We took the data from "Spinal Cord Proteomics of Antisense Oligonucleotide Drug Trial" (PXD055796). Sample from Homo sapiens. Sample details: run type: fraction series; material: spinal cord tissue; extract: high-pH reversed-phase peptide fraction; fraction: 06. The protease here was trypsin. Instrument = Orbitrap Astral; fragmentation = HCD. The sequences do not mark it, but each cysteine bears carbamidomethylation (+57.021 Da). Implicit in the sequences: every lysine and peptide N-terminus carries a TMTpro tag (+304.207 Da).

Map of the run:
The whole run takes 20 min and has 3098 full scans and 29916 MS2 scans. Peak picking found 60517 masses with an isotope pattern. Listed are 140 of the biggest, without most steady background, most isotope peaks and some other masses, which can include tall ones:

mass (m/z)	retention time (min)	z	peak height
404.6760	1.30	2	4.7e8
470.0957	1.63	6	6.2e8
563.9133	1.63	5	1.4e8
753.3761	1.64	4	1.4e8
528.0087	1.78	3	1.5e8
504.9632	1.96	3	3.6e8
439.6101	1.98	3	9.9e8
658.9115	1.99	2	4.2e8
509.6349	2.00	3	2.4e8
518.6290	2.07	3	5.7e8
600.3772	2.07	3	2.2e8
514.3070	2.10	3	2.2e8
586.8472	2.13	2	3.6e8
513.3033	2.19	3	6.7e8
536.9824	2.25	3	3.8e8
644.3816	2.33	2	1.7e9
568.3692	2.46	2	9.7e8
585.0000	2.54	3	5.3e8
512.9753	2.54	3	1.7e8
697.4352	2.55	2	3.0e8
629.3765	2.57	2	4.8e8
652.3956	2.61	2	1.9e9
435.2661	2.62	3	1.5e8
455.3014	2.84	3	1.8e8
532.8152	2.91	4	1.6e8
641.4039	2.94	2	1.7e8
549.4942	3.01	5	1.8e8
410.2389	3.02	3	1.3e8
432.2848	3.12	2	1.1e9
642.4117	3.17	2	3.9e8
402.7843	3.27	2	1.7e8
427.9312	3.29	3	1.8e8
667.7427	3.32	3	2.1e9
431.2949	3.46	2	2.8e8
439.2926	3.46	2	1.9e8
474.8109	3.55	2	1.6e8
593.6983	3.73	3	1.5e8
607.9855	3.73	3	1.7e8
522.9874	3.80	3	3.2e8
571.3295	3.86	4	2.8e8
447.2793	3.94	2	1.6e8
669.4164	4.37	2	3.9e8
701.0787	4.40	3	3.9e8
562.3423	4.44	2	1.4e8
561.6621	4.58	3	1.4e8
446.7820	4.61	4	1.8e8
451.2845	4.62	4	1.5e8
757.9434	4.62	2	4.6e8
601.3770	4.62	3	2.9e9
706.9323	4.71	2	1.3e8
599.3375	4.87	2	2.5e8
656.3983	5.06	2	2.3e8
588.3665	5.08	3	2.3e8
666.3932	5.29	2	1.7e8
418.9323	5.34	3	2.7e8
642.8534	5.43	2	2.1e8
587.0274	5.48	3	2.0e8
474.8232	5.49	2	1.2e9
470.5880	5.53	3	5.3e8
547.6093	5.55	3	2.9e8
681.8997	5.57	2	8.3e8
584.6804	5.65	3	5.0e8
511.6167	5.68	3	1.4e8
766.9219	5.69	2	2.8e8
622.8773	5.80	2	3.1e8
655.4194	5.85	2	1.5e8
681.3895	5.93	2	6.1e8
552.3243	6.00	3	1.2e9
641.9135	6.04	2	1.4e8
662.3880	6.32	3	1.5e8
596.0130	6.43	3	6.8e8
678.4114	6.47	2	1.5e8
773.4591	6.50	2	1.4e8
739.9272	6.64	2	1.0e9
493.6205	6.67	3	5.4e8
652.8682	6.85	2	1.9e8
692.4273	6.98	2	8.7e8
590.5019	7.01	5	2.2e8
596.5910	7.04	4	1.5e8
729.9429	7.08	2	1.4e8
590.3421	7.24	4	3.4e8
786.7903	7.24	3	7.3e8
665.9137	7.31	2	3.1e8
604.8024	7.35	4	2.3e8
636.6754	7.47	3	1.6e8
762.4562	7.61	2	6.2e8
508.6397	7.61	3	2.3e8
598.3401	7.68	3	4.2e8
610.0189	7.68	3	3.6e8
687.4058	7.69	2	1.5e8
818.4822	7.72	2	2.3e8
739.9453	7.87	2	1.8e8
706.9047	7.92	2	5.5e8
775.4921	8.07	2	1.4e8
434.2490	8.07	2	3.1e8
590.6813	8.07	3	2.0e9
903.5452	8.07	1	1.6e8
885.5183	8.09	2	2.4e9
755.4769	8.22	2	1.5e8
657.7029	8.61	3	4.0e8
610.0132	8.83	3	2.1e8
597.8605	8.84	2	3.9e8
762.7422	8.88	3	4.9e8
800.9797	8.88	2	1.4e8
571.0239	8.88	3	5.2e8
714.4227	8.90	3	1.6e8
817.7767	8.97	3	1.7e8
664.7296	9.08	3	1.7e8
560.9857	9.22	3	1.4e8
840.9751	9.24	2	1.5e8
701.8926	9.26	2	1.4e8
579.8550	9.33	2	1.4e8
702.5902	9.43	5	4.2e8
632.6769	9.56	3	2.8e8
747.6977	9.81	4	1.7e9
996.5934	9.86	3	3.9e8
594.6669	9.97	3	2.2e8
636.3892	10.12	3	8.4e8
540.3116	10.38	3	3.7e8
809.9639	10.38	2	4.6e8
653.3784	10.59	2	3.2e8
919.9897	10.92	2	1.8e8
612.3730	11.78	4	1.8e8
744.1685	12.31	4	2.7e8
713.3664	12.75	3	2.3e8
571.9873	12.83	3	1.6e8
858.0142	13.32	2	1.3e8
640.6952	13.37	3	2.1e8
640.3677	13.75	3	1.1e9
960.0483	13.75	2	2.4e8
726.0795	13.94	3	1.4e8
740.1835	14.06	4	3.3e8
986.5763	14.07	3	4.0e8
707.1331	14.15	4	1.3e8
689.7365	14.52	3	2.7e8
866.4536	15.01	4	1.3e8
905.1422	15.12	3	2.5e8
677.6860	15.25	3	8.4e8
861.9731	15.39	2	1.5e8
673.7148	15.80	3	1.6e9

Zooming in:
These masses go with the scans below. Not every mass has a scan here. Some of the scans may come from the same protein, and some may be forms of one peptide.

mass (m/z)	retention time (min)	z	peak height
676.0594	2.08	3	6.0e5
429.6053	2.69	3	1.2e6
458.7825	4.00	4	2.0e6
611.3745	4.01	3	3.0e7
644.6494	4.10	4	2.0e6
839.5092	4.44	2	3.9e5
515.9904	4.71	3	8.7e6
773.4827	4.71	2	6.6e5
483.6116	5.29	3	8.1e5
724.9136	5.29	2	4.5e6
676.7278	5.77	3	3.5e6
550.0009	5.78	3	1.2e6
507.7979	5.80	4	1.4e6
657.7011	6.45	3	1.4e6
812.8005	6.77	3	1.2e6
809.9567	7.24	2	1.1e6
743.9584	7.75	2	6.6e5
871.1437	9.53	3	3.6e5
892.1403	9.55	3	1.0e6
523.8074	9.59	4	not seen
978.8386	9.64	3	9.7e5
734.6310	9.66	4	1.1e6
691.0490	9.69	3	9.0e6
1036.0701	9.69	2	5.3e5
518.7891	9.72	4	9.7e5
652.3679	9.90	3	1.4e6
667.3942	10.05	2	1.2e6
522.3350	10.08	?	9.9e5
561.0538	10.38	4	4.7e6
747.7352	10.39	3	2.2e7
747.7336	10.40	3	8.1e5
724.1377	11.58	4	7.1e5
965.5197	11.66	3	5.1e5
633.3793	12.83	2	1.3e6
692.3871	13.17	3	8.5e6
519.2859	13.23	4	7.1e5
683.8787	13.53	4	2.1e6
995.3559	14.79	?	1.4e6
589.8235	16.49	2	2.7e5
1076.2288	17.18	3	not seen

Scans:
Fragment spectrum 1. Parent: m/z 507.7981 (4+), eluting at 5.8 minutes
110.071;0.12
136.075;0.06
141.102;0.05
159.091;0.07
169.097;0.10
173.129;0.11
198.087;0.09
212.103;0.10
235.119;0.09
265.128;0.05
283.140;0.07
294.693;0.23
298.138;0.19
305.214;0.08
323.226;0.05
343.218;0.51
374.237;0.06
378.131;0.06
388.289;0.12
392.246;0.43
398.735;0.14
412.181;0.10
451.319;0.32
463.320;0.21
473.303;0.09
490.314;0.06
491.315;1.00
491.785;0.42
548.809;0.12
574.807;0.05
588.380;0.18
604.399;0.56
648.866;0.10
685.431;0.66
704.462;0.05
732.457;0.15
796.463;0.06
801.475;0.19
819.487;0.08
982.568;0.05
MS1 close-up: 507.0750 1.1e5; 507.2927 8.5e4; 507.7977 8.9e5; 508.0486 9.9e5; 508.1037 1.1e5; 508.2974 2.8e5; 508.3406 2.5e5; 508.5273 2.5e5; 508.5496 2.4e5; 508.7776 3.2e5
Best candidate: SVLQSINPAEPHK
Estimated probability: 99%
Other contenders: none close
Source protein: Semaphorin-7A (SEMA7A, O75326)
Fragment matches:
imm. H: 110.071
internal PA-CO: 141.102
internal PA: 169.097
internal NP: 212.103
internal PH: 235.119
internal NPA: 283.140
y2++: 294.693
internal PAE: 298.138
whole tag: 305.214
y3++: 343.218
b1: 392.246
y4-H2O++: 398.735
internal NPAE: 412.181
y1: 451.319
a2: 463.320
b2-H2O: 473.303
b2: 491.315
y6++: 491.785
y7++: 548.809
y2: 588.380
b3: 604.399
y9++: 648.866
y3: 685.431
a4: 704.462
b4: 732.457
y4-H2O: 796.463
b5-H2O: 801.475
b5: 819.487
y6: 982.568

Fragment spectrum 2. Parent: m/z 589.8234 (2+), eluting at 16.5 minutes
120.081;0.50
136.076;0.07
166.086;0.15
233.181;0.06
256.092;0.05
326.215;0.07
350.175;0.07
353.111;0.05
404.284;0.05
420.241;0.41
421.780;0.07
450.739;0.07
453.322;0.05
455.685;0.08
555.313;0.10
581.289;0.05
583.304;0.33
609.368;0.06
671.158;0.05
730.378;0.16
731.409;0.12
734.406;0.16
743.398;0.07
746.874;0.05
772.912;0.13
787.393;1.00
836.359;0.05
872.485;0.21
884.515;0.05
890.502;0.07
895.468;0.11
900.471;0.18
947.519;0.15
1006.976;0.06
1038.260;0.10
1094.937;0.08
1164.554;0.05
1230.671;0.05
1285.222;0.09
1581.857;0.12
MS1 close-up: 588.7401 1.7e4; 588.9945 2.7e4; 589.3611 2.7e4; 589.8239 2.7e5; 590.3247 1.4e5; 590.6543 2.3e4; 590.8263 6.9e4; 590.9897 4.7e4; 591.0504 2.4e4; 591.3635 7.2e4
Best candidate: DYFGLLF
Estimated probability: 99%
Other contenders: none close
Source protein: Band 4.1-like protein 2 (EPB41L2, O43491)
Fragment matches:
imm. F: 120.081
imm. Y: 136.076
y1: 166.086
b1: 420.241
a2: 555.313
b2: 583.304
b3: 730.378
b4: 787.393
a5: 872.485
b5: 900.471

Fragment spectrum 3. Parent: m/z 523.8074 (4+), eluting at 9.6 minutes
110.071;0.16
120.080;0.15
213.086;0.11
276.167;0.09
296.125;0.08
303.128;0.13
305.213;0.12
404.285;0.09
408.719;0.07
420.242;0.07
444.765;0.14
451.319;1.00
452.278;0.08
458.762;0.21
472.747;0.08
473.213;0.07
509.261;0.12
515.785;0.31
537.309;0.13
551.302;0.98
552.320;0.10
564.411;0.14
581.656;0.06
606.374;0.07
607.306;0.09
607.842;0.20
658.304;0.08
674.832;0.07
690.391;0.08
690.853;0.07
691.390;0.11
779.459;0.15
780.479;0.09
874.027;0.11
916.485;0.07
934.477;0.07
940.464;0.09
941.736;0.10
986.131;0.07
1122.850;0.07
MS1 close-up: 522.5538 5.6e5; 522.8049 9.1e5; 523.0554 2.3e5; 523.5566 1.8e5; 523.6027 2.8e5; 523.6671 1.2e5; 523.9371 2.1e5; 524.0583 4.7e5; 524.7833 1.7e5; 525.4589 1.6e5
Best candidate: VFLDHNALPDTLK picked at isotope +1
Estimated probability: 99%
Other contenders: none close
Source protein: Integrin beta-2 (ITGB2, P05107)
Fragment matches:
imm. H: 110.071
imm. F: 120.080
internal PD: 213.086
whole tag: 305.213
b1: 404.285
y1: 451.319
b5++: 458.762
b6++: 515.785
b7++: 551.302
y2: 564.411
b8++: 607.842
b4: 779.459
y4: 780.479

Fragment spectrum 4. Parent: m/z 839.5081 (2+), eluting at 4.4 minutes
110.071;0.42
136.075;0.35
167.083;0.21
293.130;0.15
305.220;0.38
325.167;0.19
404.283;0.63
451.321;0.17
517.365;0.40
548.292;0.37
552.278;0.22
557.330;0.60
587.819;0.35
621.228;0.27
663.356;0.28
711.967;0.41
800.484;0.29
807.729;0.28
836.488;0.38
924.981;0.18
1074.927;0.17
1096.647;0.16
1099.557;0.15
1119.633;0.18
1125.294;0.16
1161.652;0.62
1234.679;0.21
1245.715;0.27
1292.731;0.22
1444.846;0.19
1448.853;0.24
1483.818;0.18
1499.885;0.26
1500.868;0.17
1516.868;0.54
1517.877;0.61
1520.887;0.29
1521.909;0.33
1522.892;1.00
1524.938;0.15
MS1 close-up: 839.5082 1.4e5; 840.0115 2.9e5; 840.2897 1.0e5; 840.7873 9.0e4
Best candidate: VIPLDRDNK
Estimated probability: 75%
Other contenders: none close
Source protein: DNA damage-binding protein 1 (DDB1, Q16531), if the peptide is right
Fragment matches:
b1: 404.283
y1: 451.321
b2: 517.365
b7++: 557.330
y3-NH3: 663.356
y4: 836.488
y7: 1161.652

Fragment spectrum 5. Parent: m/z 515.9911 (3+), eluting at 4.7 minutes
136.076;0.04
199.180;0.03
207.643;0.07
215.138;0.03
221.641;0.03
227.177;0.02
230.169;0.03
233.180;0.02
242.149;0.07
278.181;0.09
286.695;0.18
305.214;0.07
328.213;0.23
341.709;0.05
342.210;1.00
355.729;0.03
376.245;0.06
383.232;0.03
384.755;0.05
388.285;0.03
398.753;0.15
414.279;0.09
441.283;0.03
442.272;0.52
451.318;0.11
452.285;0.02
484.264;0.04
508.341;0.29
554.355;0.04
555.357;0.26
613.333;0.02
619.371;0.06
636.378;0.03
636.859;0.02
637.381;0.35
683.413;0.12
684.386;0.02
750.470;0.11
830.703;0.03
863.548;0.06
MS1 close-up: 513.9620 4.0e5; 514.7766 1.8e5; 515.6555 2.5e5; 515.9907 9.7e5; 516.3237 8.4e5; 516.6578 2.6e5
Best candidate: HLQLIEGK
Estimated probability: 99%
Other contenders: none close
Source protein: Band 4.1-like protein 2 (EPB41L2, O43491)
Fragment matches:
b1++: 221.641
internal LQ: 242.149
b2++: 278.181
whole tag: 305.214
b3++: 342.210
b4++: 398.753
a1: 414.279
b1: 442.272
y1: 451.318
y2: 508.341
b2: 555.357
y3-H2O: 619.371
y3: 637.381
b3: 683.413
y4: 750.470
y5: 863.548

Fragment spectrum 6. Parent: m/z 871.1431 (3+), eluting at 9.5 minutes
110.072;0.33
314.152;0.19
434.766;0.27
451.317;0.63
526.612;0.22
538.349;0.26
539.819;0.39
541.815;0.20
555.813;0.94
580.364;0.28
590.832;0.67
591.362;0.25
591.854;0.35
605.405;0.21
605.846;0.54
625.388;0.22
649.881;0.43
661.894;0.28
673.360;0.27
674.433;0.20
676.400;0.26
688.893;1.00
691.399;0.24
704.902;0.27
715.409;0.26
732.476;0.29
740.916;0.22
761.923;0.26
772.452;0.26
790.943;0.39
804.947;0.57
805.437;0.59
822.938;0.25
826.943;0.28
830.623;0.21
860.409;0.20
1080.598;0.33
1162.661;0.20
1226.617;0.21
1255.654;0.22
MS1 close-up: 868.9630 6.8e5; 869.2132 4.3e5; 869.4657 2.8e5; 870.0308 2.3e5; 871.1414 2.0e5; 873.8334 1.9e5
Best candidate: RDNYLLTITATDGTFSSK
Estimated probability: 90%
Other contenders: none close
Source protein: Protocadherin Fat 1 (FAT1, Q14517)
Fragment matches:
y1: 451.317
y2: 538.349
b7++: 590.832
b3-NH3: 673.360
b9-H2O++: 688.893
y4: 772.452

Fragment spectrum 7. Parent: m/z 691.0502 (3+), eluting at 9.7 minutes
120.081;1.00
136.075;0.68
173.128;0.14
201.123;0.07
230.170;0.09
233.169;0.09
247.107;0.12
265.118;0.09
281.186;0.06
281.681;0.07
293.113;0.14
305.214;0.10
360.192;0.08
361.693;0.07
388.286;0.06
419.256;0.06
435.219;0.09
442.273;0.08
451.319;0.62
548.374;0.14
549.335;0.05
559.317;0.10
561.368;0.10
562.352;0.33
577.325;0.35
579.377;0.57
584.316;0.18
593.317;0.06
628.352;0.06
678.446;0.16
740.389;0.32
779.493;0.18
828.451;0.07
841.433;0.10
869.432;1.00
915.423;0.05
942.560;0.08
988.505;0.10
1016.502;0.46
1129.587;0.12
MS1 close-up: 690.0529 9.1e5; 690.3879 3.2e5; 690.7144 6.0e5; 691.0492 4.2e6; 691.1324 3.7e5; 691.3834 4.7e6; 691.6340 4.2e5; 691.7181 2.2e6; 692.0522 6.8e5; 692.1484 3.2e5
Best candidate: NGTYEFLYTVQK
Estimated probability: 99%
Other contenders: none close
Source protein: Tripartite motif-containing protein 2 (TRIM2, Q9C040)
Fragment matches:
imm. F: 120.081
imm. Y: 136.075
internal TV-CO: 173.128
internal TV: 201.123
internal TY-H2O: 247.107
internal TY: 265.118
y2-NH3++: 281.681
internal YE: 293.113
whole tag: 305.214
b1: 419.256
y1: 451.319
a3: 549.335
b3-H2O: 559.317
y2-H2O: 561.368
y2-NH3: 562.352
b3: 577.325
y2: 579.377
y3: 678.446
b4: 740.389
y4: 779.493
a5: 841.433
b5: 869.432
y5: 942.560
a6: 988.505
b6: 1016.502
b7: 1129.587

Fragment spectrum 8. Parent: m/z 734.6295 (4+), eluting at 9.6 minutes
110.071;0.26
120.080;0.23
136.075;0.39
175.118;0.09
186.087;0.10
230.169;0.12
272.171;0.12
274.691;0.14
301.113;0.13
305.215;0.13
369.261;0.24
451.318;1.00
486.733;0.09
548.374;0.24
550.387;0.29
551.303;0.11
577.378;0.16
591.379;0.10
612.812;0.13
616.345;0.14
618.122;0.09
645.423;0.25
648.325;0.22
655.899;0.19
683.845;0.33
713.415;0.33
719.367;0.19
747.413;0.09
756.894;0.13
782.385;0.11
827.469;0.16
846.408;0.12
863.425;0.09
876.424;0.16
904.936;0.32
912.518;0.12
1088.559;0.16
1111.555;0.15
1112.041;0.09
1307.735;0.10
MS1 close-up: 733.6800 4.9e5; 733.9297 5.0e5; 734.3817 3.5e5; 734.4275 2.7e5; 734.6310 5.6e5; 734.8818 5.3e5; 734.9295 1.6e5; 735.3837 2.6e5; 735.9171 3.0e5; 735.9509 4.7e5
Best candidate: FCFSIQHAAAGQEGLNADYVK picked at isotope +1
Estimated probability: 90%
Other contenders: FCFSIQHAAAGQEGLN[Deamidated]ADYVK (10%)
A deamidated peptide is hard to tell from a heavier isotope of the unmodified one.
Source protein: Isoform 5 of CD99 antigen-like protein 2 (CD99L2, Q8TCZ2-5)
Fragment matches (best match):
imm. H: 110.071
imm. F: 120.080
imm. Y: 136.075
internal GQ: 186.087
internal NAD: 301.113
whole tag: 305.215
y1: 451.318
y2: 550.387
b7++: 612.812
b8++: 648.325
b9++: 683.845
b10++: 719.367
b4: 846.408
b13++: 876.424
b14++: 904.936
y18++: 1088.559

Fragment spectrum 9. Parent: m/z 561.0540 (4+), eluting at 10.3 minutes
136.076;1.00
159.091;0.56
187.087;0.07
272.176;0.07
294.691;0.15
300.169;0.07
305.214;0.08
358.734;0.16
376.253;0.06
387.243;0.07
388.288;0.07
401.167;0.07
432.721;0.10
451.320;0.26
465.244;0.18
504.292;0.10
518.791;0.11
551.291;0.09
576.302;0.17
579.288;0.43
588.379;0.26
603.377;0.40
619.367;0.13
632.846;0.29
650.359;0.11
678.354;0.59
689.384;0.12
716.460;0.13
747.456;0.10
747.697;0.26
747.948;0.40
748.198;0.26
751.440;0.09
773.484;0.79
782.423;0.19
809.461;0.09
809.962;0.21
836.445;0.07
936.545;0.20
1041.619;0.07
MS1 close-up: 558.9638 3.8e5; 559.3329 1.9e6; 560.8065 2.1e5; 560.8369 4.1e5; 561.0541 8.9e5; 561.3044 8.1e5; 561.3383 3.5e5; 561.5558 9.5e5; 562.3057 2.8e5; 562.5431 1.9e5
Best candidate: CNVWILDGDLYHK
Estimated probability: 99%
Other contenders: none close
Source protein: Cytoplasmic dynein 1 light intermediate chain 1 (DYNC1LI1, Q9Y6G9) (or a close relative)
Fragment matches:
imm. Y: 136.076
imm. W: 159.091
internal WI-CO: 272.176
y2++: 294.691
internal WI: 300.169
whole tag: 305.214
internal LDGD: 401.167
y1: 451.320
b1: 465.244
y6++: 518.791
a2: 551.291
y7++: 576.302
b2: 579.288
y2: 588.379
y8++: 632.846
a3: 650.359
b3: 678.354
y9++: 689.384
y3: 751.440
y10++: 782.423

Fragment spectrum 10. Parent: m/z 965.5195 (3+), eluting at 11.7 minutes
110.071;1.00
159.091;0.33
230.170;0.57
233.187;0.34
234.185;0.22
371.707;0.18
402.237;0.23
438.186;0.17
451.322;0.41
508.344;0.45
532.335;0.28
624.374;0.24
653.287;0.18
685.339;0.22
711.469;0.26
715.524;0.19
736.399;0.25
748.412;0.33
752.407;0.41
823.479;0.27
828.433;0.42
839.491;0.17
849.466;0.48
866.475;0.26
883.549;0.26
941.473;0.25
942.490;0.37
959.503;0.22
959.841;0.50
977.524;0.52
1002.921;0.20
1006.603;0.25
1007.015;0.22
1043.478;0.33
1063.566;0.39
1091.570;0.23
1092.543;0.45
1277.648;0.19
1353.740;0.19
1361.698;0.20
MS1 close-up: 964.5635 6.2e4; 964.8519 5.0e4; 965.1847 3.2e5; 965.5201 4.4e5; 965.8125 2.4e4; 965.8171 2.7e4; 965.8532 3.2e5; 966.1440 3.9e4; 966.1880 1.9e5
Best candidate: INESTQNWHQLENIGNFIK picked at isotope +1
Estimated probability: 98%
Other contenders: none close
Source protein: Calponin-1 (CNN1, P51911)
Fragment matches:
imm. H: 110.071
imm. W: 159.091
internal NWH: 438.186
y1: 451.322
b2: 532.335
y3: 711.469
b4: 748.412
b11++: 828.433
b5: 849.466
precursor-NH3+++: 959.503
precursor-NH3+++ 13C: 959.841
b6: 977.524
a7: 1063.566
b7: 1091.570
b8: 1277.648

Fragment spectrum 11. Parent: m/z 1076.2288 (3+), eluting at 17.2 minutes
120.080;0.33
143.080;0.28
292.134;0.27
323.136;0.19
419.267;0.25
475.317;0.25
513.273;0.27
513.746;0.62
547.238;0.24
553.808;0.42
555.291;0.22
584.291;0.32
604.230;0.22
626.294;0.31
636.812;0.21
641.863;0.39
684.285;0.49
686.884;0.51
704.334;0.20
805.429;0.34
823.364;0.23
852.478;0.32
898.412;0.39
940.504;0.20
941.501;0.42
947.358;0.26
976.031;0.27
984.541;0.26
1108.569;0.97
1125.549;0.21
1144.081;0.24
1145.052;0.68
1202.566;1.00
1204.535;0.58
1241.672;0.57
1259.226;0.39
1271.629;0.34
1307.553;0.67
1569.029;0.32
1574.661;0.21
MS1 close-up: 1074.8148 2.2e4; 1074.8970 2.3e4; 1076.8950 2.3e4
Best candidate: not identified

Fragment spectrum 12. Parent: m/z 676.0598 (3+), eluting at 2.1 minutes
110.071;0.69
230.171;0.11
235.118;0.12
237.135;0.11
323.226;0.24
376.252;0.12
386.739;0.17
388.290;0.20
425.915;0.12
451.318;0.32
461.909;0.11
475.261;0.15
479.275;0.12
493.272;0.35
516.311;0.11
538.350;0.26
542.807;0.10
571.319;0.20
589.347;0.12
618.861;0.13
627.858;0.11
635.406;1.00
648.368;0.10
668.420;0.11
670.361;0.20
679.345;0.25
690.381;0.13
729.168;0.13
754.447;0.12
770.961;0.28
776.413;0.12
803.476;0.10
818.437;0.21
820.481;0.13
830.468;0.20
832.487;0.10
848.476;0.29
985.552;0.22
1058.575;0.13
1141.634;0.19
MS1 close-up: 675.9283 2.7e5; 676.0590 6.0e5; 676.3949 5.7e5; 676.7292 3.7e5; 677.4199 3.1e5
Best candidate: ANGTTVHVGIHPSK
Estimated probability: 99%
Other contenders: none close
Source protein: Ribosomal protein uL24-like (RPL26L1, Q9UNX3) (or a close relative)
Fragment matches:
imm. H: 110.071
internal HP: 235.118
internal VH: 237.135
b1: 376.252
y4++: 386.739
y1: 451.318
b7++: 493.272
y2: 538.350
b8++: 542.807
b9++: 571.319
b10-H2O++: 618.861
b10++: 627.858
y3: 635.406
b4: 648.368
y4-H2O: 754.447
a6: 820.481
b6-H2O: 830.468
b6: 848.476
b7: 985.552
b9: 1141.634

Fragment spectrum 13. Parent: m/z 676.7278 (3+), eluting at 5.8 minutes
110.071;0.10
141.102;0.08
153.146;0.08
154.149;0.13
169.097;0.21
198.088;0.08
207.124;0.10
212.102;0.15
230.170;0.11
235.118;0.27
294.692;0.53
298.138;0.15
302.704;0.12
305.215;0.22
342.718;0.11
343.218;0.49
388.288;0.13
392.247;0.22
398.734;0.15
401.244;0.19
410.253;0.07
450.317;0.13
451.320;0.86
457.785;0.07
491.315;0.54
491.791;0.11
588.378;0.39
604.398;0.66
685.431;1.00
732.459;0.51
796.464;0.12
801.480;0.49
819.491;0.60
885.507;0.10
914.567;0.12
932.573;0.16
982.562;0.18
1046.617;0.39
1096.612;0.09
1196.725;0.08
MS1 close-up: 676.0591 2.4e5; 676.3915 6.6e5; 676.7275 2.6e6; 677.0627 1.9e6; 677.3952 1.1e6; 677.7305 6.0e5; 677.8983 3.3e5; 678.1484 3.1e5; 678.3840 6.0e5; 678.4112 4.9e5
Same neutral mass as scan 1, in a different charge state and at about the same time. Recurring here: scan 1's b5, y1, y2, y2++, y3, y3++, y6 and y6++.
Best candidate: SVLQSINPAEPHK
Estimated probability: 99%
Other contenders: none close
Source protein: Semaphorin-7A (SEMA7A, O75326)
Fragment matches:
imm. H: 110.071
internal PA-CO: 141.102
internal PA: 169.097
internal PH-CO: 207.124
internal NP: 212.102
internal PH: 235.118
y2++: 294.692
internal PAE: 298.138
whole tag: 305.215
y3++: 343.218
b1: 392.247
y4-H2O++: 398.734
y1: 451.320
b2: 491.315
y6++: 491.791
y2: 588.378
b3: 604.398
y3: 685.431
b4: 732.459
y4-H2O: 796.464
b5-H2O: 801.480
b5: 819.491
y5: 885.507
b6-H2O: 914.567
b6: 932.573
y6: 982.562
b7: 1046.617
y7: 1096.612

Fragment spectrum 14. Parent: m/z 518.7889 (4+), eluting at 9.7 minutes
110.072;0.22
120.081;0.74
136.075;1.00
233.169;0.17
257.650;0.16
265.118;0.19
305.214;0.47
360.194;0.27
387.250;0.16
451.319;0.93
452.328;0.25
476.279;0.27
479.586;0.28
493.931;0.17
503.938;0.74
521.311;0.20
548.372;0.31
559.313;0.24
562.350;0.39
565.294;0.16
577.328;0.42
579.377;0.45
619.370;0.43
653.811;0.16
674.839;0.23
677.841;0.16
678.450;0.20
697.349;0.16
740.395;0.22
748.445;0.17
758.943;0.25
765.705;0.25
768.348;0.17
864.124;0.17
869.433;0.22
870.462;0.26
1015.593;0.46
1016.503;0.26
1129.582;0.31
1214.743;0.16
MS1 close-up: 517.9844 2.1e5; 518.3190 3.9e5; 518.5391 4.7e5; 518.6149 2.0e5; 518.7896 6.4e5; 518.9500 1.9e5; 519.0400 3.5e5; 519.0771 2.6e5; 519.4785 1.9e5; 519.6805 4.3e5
Best candidate: NGTYEFLYTVQK picked at isotope +1
Estimated probability: 99%
Other contenders: none close
Source protein: Tripartite motif-containing protein 2 (TRIM2, Q9C040)
Fragment matches:
imm. F: 120.081
imm. Y: 136.075
internal TY: 265.118
whole tag: 305.214
y1: 451.319
b2: 476.279
b3-H2O: 559.313
y2-NH3: 562.350
b3: 577.328
y2: 579.377
y3: 678.450
b4: 740.395
b5: 869.433
b6: 1016.503
b7: 1129.582

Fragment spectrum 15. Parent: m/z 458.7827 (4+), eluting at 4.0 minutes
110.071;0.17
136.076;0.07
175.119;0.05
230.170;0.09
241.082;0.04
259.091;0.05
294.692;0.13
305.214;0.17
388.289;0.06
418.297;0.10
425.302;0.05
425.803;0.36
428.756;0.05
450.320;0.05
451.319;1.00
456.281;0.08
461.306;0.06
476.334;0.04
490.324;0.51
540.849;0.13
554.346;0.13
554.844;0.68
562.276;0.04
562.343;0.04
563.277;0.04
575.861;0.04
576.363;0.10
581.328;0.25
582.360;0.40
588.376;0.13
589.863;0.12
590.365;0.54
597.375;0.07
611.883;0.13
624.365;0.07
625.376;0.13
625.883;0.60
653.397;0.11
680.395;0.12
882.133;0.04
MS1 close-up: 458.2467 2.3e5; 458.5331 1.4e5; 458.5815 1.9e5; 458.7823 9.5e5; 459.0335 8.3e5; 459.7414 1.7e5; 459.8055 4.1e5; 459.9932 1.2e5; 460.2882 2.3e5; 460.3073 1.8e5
Best candidate: LKEEAAMK
Estimated probability: 99%
Other contenders: none close
Source protein: Protein FAM162A (FAM162A, Q96A26)
Fragment matches:
internal EE-H2O: 241.082
internal EE: 259.091
whole tag: 305.214
b1: 418.297
b2++: 425.803
y1: 451.319
b3++: 490.324
b4++: 554.844
y2: 582.360
b5++: 590.365
b6++: 625.883
y3: 653.397

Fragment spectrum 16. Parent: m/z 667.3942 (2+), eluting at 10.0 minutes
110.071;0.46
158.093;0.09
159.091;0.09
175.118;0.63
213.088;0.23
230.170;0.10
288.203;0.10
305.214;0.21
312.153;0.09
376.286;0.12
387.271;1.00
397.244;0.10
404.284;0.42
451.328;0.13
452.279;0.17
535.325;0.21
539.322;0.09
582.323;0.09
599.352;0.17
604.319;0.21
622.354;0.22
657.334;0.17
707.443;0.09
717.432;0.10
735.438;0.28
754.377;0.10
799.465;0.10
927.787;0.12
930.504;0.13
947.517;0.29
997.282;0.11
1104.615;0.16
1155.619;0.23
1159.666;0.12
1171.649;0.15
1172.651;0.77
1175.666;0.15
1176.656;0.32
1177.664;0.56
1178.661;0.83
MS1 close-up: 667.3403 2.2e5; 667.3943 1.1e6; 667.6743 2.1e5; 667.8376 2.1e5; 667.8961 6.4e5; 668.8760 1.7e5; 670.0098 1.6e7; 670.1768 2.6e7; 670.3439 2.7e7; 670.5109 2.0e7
Best candidate: VMSIPDVIR
Estimated probability: 99%
Other contenders: none close
Source protein: cAMP-dependent protein kinase catalytic subunit PRKX (PRKX, P51817) (or a close relative)
Fragment matches:
y1-NH3: 158.093
y1: 175.118
internal PD: 213.088
y2: 288.203
whole tag: 305.214
internal PDV: 312.153
a1: 376.286
y3: 387.271
b1: 404.284
b2: 535.325
y5-NH3: 582.323
y5: 599.352
b3: 622.354
a4: 707.443
b4-H2O: 717.432
b4: 735.438
y7: 799.465
y8: 930.504
b6: 947.517
b8: 1159.666

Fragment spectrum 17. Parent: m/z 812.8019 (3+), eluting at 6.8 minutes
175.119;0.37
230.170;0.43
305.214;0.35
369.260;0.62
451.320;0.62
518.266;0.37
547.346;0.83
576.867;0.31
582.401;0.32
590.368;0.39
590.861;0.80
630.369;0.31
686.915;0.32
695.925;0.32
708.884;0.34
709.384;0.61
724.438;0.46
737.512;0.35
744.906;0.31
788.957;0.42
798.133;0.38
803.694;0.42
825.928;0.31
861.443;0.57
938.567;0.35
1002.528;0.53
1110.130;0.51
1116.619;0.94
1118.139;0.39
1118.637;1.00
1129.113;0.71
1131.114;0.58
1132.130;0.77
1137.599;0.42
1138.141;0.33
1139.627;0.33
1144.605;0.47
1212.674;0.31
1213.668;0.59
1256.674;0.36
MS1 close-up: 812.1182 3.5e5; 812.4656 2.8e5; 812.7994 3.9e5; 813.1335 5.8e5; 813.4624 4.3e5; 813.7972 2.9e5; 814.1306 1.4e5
Best candidate: KLENSPLGEALRSGQAR picked at isotope +2
Estimated probability: 85%
Other contenders: KLENSPLGEALRSGQ[Deamidated]AR picked at isotope +1 (5%)
A deamidated peptide is hard to tell from a heavier isotope of the unmodified one.
Source protein: OCIA domain-containing protein 1 (OCIAD1, Q9NX40)
Fragment matches (best match):
y1: 175.119
whole tag: 305.214
b1++: 369.260
y5: 518.266
b4++: 547.346
b5++: 590.861
b7-H2O++: 686.915
b7++: 695.925
b8++: 724.438
b1: 737.512
b9++: 788.957
y11-H2O: 1139.627

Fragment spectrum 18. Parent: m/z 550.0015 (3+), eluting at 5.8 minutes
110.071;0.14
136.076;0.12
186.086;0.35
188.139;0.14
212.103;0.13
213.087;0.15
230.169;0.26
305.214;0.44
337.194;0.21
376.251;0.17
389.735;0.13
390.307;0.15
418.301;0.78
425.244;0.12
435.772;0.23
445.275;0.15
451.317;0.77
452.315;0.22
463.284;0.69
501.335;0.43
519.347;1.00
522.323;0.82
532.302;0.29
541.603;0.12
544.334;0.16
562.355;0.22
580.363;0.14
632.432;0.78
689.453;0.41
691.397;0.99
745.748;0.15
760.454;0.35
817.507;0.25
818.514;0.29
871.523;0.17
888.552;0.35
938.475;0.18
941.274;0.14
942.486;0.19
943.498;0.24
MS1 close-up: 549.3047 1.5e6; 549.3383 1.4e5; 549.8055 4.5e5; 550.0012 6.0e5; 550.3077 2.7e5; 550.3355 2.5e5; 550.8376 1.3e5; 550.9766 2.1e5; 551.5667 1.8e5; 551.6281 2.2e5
Best candidate: ITIGQAPT[Dehydrated]EK
Estimated probability: 80%
Other contenders: ITIGQAPTE[Dehydrated]K (5%)
The fragments leave the site open.
Source protein: C-1-tetrahydrofolate synthase, cytoplasmic (MTHFD1, P11586)
Fragment matches (best match):
internal GQ: 186.086
internal T[Dehydrated]E: 213.087
whole tag: 305.214
a1: 390.307
b1: 418.301
y1: 451.317
b2-H2O: 501.335
b2: 519.347
precursor-NH3+++: 544.334
y2-H2O: 562.355
y2: 580.363
b3: 632.432
b4: 689.453
y4: 760.454
b5: 817.507
b6-NH3: 871.523
b6: 888.552

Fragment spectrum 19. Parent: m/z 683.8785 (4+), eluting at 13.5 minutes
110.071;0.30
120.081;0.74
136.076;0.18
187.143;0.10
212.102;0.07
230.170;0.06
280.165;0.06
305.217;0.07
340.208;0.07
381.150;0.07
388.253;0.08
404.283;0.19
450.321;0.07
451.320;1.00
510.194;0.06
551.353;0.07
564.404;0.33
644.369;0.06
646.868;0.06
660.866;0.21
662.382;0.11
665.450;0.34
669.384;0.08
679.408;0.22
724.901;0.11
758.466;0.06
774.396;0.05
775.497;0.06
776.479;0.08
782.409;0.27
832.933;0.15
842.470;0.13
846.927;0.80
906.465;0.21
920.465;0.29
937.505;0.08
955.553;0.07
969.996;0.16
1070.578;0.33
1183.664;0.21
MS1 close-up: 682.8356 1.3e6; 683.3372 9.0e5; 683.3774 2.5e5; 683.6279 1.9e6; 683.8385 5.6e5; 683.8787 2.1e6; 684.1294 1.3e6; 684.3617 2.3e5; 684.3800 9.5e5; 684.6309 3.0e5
Best candidate: VFQYIDLHQDEFVQTLK picked at isotope +1
Estimated probability: 99%
Other contenders: none close
Source protein: Beta-Ala-His dipeptidase (CNDP1, Q96KN2)
Fragment matches:
imm. H: 110.071
imm. F: 120.081
imm. Y: 136.076
internal HQD: 381.150
y4-H2O++: 388.253
b1: 404.283
y1: 451.320
internal HQDE: 510.194
b2: 551.353
y2: 564.404
b8++: 660.866
b3-NH3: 662.382
y3: 665.450
b3: 679.408
b9++: 724.901
y4-H2O: 775.497
y4-NH3: 776.479
b10++: 782.409
b4: 842.470
b11++: 846.927
b12++: 920.465
b5: 955.553
b13++: 969.996
b6: 1070.578
b7: 1183.664

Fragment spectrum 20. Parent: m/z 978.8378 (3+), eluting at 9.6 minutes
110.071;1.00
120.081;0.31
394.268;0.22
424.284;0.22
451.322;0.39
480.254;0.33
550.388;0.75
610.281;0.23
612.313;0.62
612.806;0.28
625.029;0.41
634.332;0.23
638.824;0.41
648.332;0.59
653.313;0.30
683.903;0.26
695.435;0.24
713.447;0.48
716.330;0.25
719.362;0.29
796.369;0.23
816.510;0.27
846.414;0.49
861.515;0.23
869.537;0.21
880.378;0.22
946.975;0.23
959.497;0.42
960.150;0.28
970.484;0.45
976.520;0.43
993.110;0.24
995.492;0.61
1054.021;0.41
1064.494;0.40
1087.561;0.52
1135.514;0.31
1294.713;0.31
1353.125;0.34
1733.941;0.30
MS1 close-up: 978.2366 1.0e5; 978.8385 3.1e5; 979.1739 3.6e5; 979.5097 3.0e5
Best candidate: FCFSIQHAAAGQEGLNADYVK
Estimated probability: 99%
Other contenders: none close
Source protein: Isoform 5 of CD99 antigen-like protein 2 (CD99L2, Q8TCZ2-5)
Fragment matches:
imm. H: 110.071
imm. F: 120.081
a1: 424.284
y1: 451.322
y2: 550.388
b2: 612.313
b7++: 612.806
b8++: 648.332
y3: 713.447
b10++: 719.362
b4: 846.414
b5: 959.497
b17++: 1054.021
b6: 1087.561
y9-H2O: 1294.713

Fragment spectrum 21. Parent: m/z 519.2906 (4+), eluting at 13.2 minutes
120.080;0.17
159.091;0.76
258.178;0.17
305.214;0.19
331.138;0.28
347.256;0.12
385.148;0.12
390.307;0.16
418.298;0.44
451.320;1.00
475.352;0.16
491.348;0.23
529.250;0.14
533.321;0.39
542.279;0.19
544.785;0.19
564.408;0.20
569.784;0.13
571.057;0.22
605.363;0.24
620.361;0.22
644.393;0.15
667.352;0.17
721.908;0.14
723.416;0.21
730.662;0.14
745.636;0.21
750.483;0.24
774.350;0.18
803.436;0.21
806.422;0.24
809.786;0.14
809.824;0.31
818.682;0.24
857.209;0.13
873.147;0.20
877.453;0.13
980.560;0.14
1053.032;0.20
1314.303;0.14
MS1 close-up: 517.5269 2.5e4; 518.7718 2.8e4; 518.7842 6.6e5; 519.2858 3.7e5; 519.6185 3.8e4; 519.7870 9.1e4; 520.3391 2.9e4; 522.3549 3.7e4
Best candidate: LDSADANFSVWIK
Estimated probability: 99%
Other contenders: none close
Source protein: Isoform 2 of Protein SGT1 homolog (SUGT1, Q9Y2Z0-2)
Fragment matches:
imm. F: 120.080
imm. W: 159.091
whole tag: 305.214
a1: 390.307
b1: 418.298
y1: 451.320
b2: 533.321
y2: 564.408
b3: 620.361
y3: 750.483
b5: 806.422
b6: 877.453

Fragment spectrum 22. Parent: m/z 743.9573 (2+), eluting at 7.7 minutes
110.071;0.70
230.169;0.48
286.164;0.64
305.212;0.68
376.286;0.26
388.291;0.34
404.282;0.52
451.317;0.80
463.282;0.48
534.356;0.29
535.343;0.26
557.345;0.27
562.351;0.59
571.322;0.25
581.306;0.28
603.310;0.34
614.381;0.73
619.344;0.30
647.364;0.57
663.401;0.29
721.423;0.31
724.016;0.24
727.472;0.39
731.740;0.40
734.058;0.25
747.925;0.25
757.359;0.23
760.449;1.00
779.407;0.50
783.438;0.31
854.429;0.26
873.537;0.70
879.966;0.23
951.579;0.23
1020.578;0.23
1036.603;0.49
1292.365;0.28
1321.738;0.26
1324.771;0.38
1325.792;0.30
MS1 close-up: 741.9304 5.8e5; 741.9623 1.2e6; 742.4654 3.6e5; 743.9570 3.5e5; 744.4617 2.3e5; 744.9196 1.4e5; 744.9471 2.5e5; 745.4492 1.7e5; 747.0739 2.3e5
Best candidate: VNELIYK
Estimated probability: 98%
Other contenders: none close
Source protein: Large ribosomal subunit protein uL30 (RPL7, P18124)
Fragment matches:
whole tag: 305.212
a1: 376.286
b1: 404.282
y1: 451.317
y2: 614.381
b3: 647.364
y3: 727.472
b4: 760.449
b5: 873.537
y5-H2O: 951.579
b6: 1036.603

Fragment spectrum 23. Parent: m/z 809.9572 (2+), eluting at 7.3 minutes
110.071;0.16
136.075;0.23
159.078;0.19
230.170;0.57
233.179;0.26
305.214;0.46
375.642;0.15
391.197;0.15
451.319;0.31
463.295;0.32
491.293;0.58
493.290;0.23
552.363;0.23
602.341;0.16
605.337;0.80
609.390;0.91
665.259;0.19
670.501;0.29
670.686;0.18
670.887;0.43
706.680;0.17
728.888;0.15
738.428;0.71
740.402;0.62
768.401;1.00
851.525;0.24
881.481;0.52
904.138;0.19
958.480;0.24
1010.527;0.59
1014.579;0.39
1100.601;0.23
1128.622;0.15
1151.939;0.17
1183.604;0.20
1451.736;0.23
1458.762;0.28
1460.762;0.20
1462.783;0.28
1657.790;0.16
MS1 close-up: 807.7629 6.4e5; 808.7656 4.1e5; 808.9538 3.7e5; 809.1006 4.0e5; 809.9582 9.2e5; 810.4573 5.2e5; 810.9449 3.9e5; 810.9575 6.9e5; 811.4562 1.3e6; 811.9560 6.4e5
Best candidate: WNYIEGTK
Estimated probability: 99%
Other contenders: none close
Source protein: Beta-Ala-His dipeptidase (CNDP1, Q96KN2)
Fragment matches:
imm. Y: 136.075
internal GT: 159.078
whole tag: 305.214
internal NYI: 391.197
y1: 451.319
a1: 463.295
b1: 491.293
y2: 552.363
b2: 605.337
y3: 609.390
y4: 738.428
a3: 740.402
b3: 768.401
y5: 851.525
b4: 881.481
b5: 1010.527
y6: 1014.579
y7: 1128.622

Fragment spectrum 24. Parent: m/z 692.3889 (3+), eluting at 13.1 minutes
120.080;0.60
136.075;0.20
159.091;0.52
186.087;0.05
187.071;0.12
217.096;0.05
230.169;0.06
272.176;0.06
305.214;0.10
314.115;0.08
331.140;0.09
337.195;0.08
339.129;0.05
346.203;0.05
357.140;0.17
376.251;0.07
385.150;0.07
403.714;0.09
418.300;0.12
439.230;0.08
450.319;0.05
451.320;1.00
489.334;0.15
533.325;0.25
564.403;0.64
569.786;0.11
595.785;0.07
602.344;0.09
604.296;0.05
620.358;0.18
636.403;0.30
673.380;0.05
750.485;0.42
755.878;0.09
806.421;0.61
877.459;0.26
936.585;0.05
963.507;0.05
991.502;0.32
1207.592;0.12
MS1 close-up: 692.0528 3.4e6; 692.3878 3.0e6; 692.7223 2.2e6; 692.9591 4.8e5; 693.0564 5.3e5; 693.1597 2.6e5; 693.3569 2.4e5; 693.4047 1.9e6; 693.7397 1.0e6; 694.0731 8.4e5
Best candidate: LDSADANFSVWIK picked at isotope +1
Estimated probability: 99%
Other contenders: none close
Source protein: Isoform 2 of Protein SGT1 homolog (SUGT1, Q9Y2Z0-2)
Fragment matches:
imm. F: 120.080
imm. W: 159.091
internal AN: 186.087
internal AD: 187.071
whole tag: 305.214
b1: 418.300
y1: 451.320
b2: 533.325
y2: 564.403
b3-H2O: 602.344
b3: 620.358
b4-H2O: 673.380
y3: 750.485
b5: 806.421
b6: 877.459
y5: 936.585
a7: 963.507
b7: 991.502
b9-H2O: 1207.592

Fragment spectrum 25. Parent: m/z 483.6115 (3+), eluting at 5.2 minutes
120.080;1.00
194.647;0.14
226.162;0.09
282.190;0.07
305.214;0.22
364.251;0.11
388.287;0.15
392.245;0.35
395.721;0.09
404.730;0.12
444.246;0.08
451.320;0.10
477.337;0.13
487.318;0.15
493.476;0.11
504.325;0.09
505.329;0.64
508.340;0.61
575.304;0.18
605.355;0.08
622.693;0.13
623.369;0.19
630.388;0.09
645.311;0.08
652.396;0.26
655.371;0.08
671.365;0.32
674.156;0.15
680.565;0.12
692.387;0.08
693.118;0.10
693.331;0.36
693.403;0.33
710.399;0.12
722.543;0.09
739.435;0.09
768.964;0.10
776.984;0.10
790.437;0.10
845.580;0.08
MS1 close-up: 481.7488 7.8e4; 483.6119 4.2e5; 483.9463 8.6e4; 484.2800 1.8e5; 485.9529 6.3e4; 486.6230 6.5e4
Best candidate: SIFSSDGK
Estimated probability: 99%
Other contenders: none close
Source protein: Tripartite motif-containing protein 2 (TRIM2, Q9C040)
Fragment matches:
imm. F: 120.080
y1++: 226.162
whole tag: 305.214
a1: 364.251
b1: 392.245
y1: 451.320
a2: 477.337
b2-H2O: 487.318
b2: 505.329
y2: 508.340
y3-H2O: 605.355
y3: 623.369
b3: 652.396
y4-H2O: 692.387
y4: 710.399
b4: 739.435

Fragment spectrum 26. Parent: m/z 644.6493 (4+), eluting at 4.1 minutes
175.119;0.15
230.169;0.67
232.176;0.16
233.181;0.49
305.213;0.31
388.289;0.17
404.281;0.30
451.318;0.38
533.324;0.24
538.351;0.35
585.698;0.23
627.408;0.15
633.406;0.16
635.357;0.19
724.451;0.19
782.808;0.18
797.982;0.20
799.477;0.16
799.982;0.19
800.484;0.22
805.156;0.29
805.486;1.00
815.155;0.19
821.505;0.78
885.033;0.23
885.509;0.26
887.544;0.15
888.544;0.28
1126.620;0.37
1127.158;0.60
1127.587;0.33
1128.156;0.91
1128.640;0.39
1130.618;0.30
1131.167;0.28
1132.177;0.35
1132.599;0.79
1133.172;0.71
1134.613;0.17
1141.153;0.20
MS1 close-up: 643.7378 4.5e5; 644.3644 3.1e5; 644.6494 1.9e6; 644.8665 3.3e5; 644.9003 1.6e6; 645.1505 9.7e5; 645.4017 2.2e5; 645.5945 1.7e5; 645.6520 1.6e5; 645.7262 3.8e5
Best candidate: VEVKEEKPSVSK
Estimated probability: 99%
Other contenders: none close
Source protein: Band 4.1-like protein 2 (EPB41L2, O43491)
Fragment matches:
whole tag: 305.213
b1: 404.281
y1: 451.318
b2: 533.324
y2: 538.351
b7+++: 585.698
y6++: 627.408
y4: 724.451
y5: 821.505

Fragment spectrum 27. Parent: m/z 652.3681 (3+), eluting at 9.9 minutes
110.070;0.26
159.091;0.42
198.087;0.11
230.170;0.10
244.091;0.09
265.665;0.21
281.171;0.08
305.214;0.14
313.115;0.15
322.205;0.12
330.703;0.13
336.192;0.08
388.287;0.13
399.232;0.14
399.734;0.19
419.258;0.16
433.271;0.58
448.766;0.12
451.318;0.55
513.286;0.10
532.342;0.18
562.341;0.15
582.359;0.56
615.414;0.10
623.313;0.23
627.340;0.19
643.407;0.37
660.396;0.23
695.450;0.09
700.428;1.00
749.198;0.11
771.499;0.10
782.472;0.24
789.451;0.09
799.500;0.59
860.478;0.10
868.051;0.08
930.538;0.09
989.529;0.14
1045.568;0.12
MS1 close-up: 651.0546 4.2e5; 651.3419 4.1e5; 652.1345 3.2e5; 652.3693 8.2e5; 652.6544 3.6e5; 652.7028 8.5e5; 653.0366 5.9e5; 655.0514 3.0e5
Best candidate: GAPIGVMDQSLMK
Estimated probability: 99%
Other contenders: none close
Source protein: Band 4.1-like protein 2 (EPB41L2, O43491)
Fragment matches:
internal DQ: 244.091
whole tag: 305.214
b2: 433.271
y1: 451.318
y6++: 513.286
y2: 582.359
a4: 615.414
b4: 643.407
y3: 695.450
b5: 700.428
a6: 771.499
y4: 782.472
b6: 799.500
b7: 930.538
b8: 1045.568

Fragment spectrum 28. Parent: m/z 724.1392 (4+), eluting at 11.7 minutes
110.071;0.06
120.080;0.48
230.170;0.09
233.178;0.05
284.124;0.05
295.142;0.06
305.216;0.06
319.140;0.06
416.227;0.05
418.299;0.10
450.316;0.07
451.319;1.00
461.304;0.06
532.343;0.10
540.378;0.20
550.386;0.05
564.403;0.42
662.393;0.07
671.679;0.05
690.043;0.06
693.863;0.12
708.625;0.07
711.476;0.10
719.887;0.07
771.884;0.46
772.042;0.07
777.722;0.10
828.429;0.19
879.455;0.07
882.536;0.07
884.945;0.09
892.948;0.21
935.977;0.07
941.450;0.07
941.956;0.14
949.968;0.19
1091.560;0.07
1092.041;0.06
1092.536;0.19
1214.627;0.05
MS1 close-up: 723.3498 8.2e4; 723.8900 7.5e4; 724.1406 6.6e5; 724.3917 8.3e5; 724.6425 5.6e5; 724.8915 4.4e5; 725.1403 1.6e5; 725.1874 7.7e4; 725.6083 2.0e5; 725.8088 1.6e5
Best candidate: INESTQNWHQLENIGNFIK
Estimated probability: 99%
Other contenders: none close
Source protein: Calponin-1 (CNN1, P51911)
Fragment matches:
imm. H: 110.071
imm. F: 120.080
whole tag: 305.216
internal GNF: 319.140
b1: 418.299
y1: 451.319
b2: 532.343
y2: 564.403
y3: 711.476
precursor-NH3++++: 719.887
b10++: 771.884
b11++: 828.429
y5: 882.536
b12++: 892.948
b13-NH3++: 941.450
b13-NH3++ 13C: 941.956
b13++: 949.968
b7: 1091.560
b16++: 1092.041

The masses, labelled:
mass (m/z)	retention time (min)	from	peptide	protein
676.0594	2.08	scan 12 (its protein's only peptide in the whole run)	ANGTTVHVGIHPSK	RPL26L1 (or a close relative) (rests on one peptide)
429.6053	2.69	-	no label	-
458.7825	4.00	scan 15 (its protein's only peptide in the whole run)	LKEEAAMK	FAM162A (rests on one peptide)
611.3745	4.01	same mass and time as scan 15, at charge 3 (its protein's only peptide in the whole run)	LKEEAAMK	FAM162A (rests on one peptide)
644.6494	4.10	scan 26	VEVKEEKPSVSK	EPB41L2
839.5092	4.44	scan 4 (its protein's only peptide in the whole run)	VIPLDRDNK (uncertain)	DDB1, if the peptide is right (rests on one peptide)
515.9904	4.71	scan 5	HLQLIEGK	EPB41L2
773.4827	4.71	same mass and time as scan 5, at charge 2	HLQLIEGK	EPB41L2
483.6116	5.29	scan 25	SIFSSDGK	TRIM2
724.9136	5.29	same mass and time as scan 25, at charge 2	SIFSSDGK	TRIM2
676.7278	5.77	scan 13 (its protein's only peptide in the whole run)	SVLQSINPAEPHK	SEMA7A (rests on one peptide)
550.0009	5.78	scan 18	ITIGQAPT[Dehydrated]EK (site uncertain)	MTHFD1
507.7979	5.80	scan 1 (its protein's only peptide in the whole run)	SVLQSINPAEPHK	SEMA7A (rests on one peptide)
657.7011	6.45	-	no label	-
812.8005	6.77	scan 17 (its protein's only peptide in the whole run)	KLENSPLGEALRSGQAR picked at isotope +2	OCIAD1 (rests on one peptide)
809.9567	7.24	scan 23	WNYIEGTK	CNDP1
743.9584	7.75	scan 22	VNELIYK	RPL7
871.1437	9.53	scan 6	RDNYLLTITATDGTFSSK	FAT1
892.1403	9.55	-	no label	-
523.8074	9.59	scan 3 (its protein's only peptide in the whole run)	VFLDHNALPDTLK picked at isotope +1	ITGB2 (rests on one peptide)
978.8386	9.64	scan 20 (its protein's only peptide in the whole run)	FCFSIQHAAAGQEGLNADYVK	CD99L2 (rests on one peptide)
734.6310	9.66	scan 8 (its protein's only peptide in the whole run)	FCFSIQHAAAGQEGLNADYVK picked at isotope +1	CD99L2 (rests on one peptide)
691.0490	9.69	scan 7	NGTYEFLYTVQK	TRIM2
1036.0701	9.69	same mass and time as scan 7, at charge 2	NGTYEFLYTVQK	TRIM2
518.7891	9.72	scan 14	NGTYEFLYTVQK picked at isotope +1	TRIM2
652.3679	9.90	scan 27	GAPIGVMDQSLMK	EPB41L2
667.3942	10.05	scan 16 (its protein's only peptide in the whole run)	VMSIPDVIR	PRKX (or a close relative) (rests on one peptide)
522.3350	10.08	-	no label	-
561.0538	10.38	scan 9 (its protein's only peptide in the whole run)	CNVWILDGDLYHK	DYNC1LI1 (or a close relative) (rests on one peptide)
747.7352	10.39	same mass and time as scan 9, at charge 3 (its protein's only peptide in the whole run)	CNVWILDGDLYHK	DYNC1LI1 (or a close relative) (rests on one peptide)
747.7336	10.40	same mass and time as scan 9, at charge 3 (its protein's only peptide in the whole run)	CNVWILDGDLYHK	DYNC1LI1 (or a close relative) (rests on one peptide)
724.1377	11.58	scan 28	INESTQNWHQLENIGNFIK	CNN1
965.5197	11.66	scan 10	INESTQNWHQLENIGNFIK picked at isotope +1	CNN1
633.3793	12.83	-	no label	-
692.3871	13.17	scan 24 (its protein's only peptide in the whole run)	LDSADANFSVWIK picked at isotope +1	SUGT1 (rests on one peptide)
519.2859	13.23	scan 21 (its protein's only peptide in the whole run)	LDSADANFSVWIK	SUGT1 (rests on one peptide)
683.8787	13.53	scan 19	VFQYIDLHQDEFVQTLK picked at isotope +1	CNDP1
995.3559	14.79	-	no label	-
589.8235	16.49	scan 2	DYFGLLF	EPB41L2
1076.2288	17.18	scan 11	no label	-

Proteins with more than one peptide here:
- Scans 2, 5, 26 and 27: 4 peptides of Band 4.1-like protein 2 (EPB41L2, O43491). These scans cover residues 141-152, 257-263, 553-565 and 604-611 of its 1005 residues.
- Scans 7, 14 and 25: 2 peptides of Tripartite motif-containing protein 2 (TRIM2, Q9C040). These scans cover residues 386-397 and 558-565 of its 744 residues.
- Scans 19 and 23: 2 peptides of Beta-Ala-His dipeptidase (CNDP1, Q96KN2). These scans cover residues 38-54 and 487-494 of its 507 residues.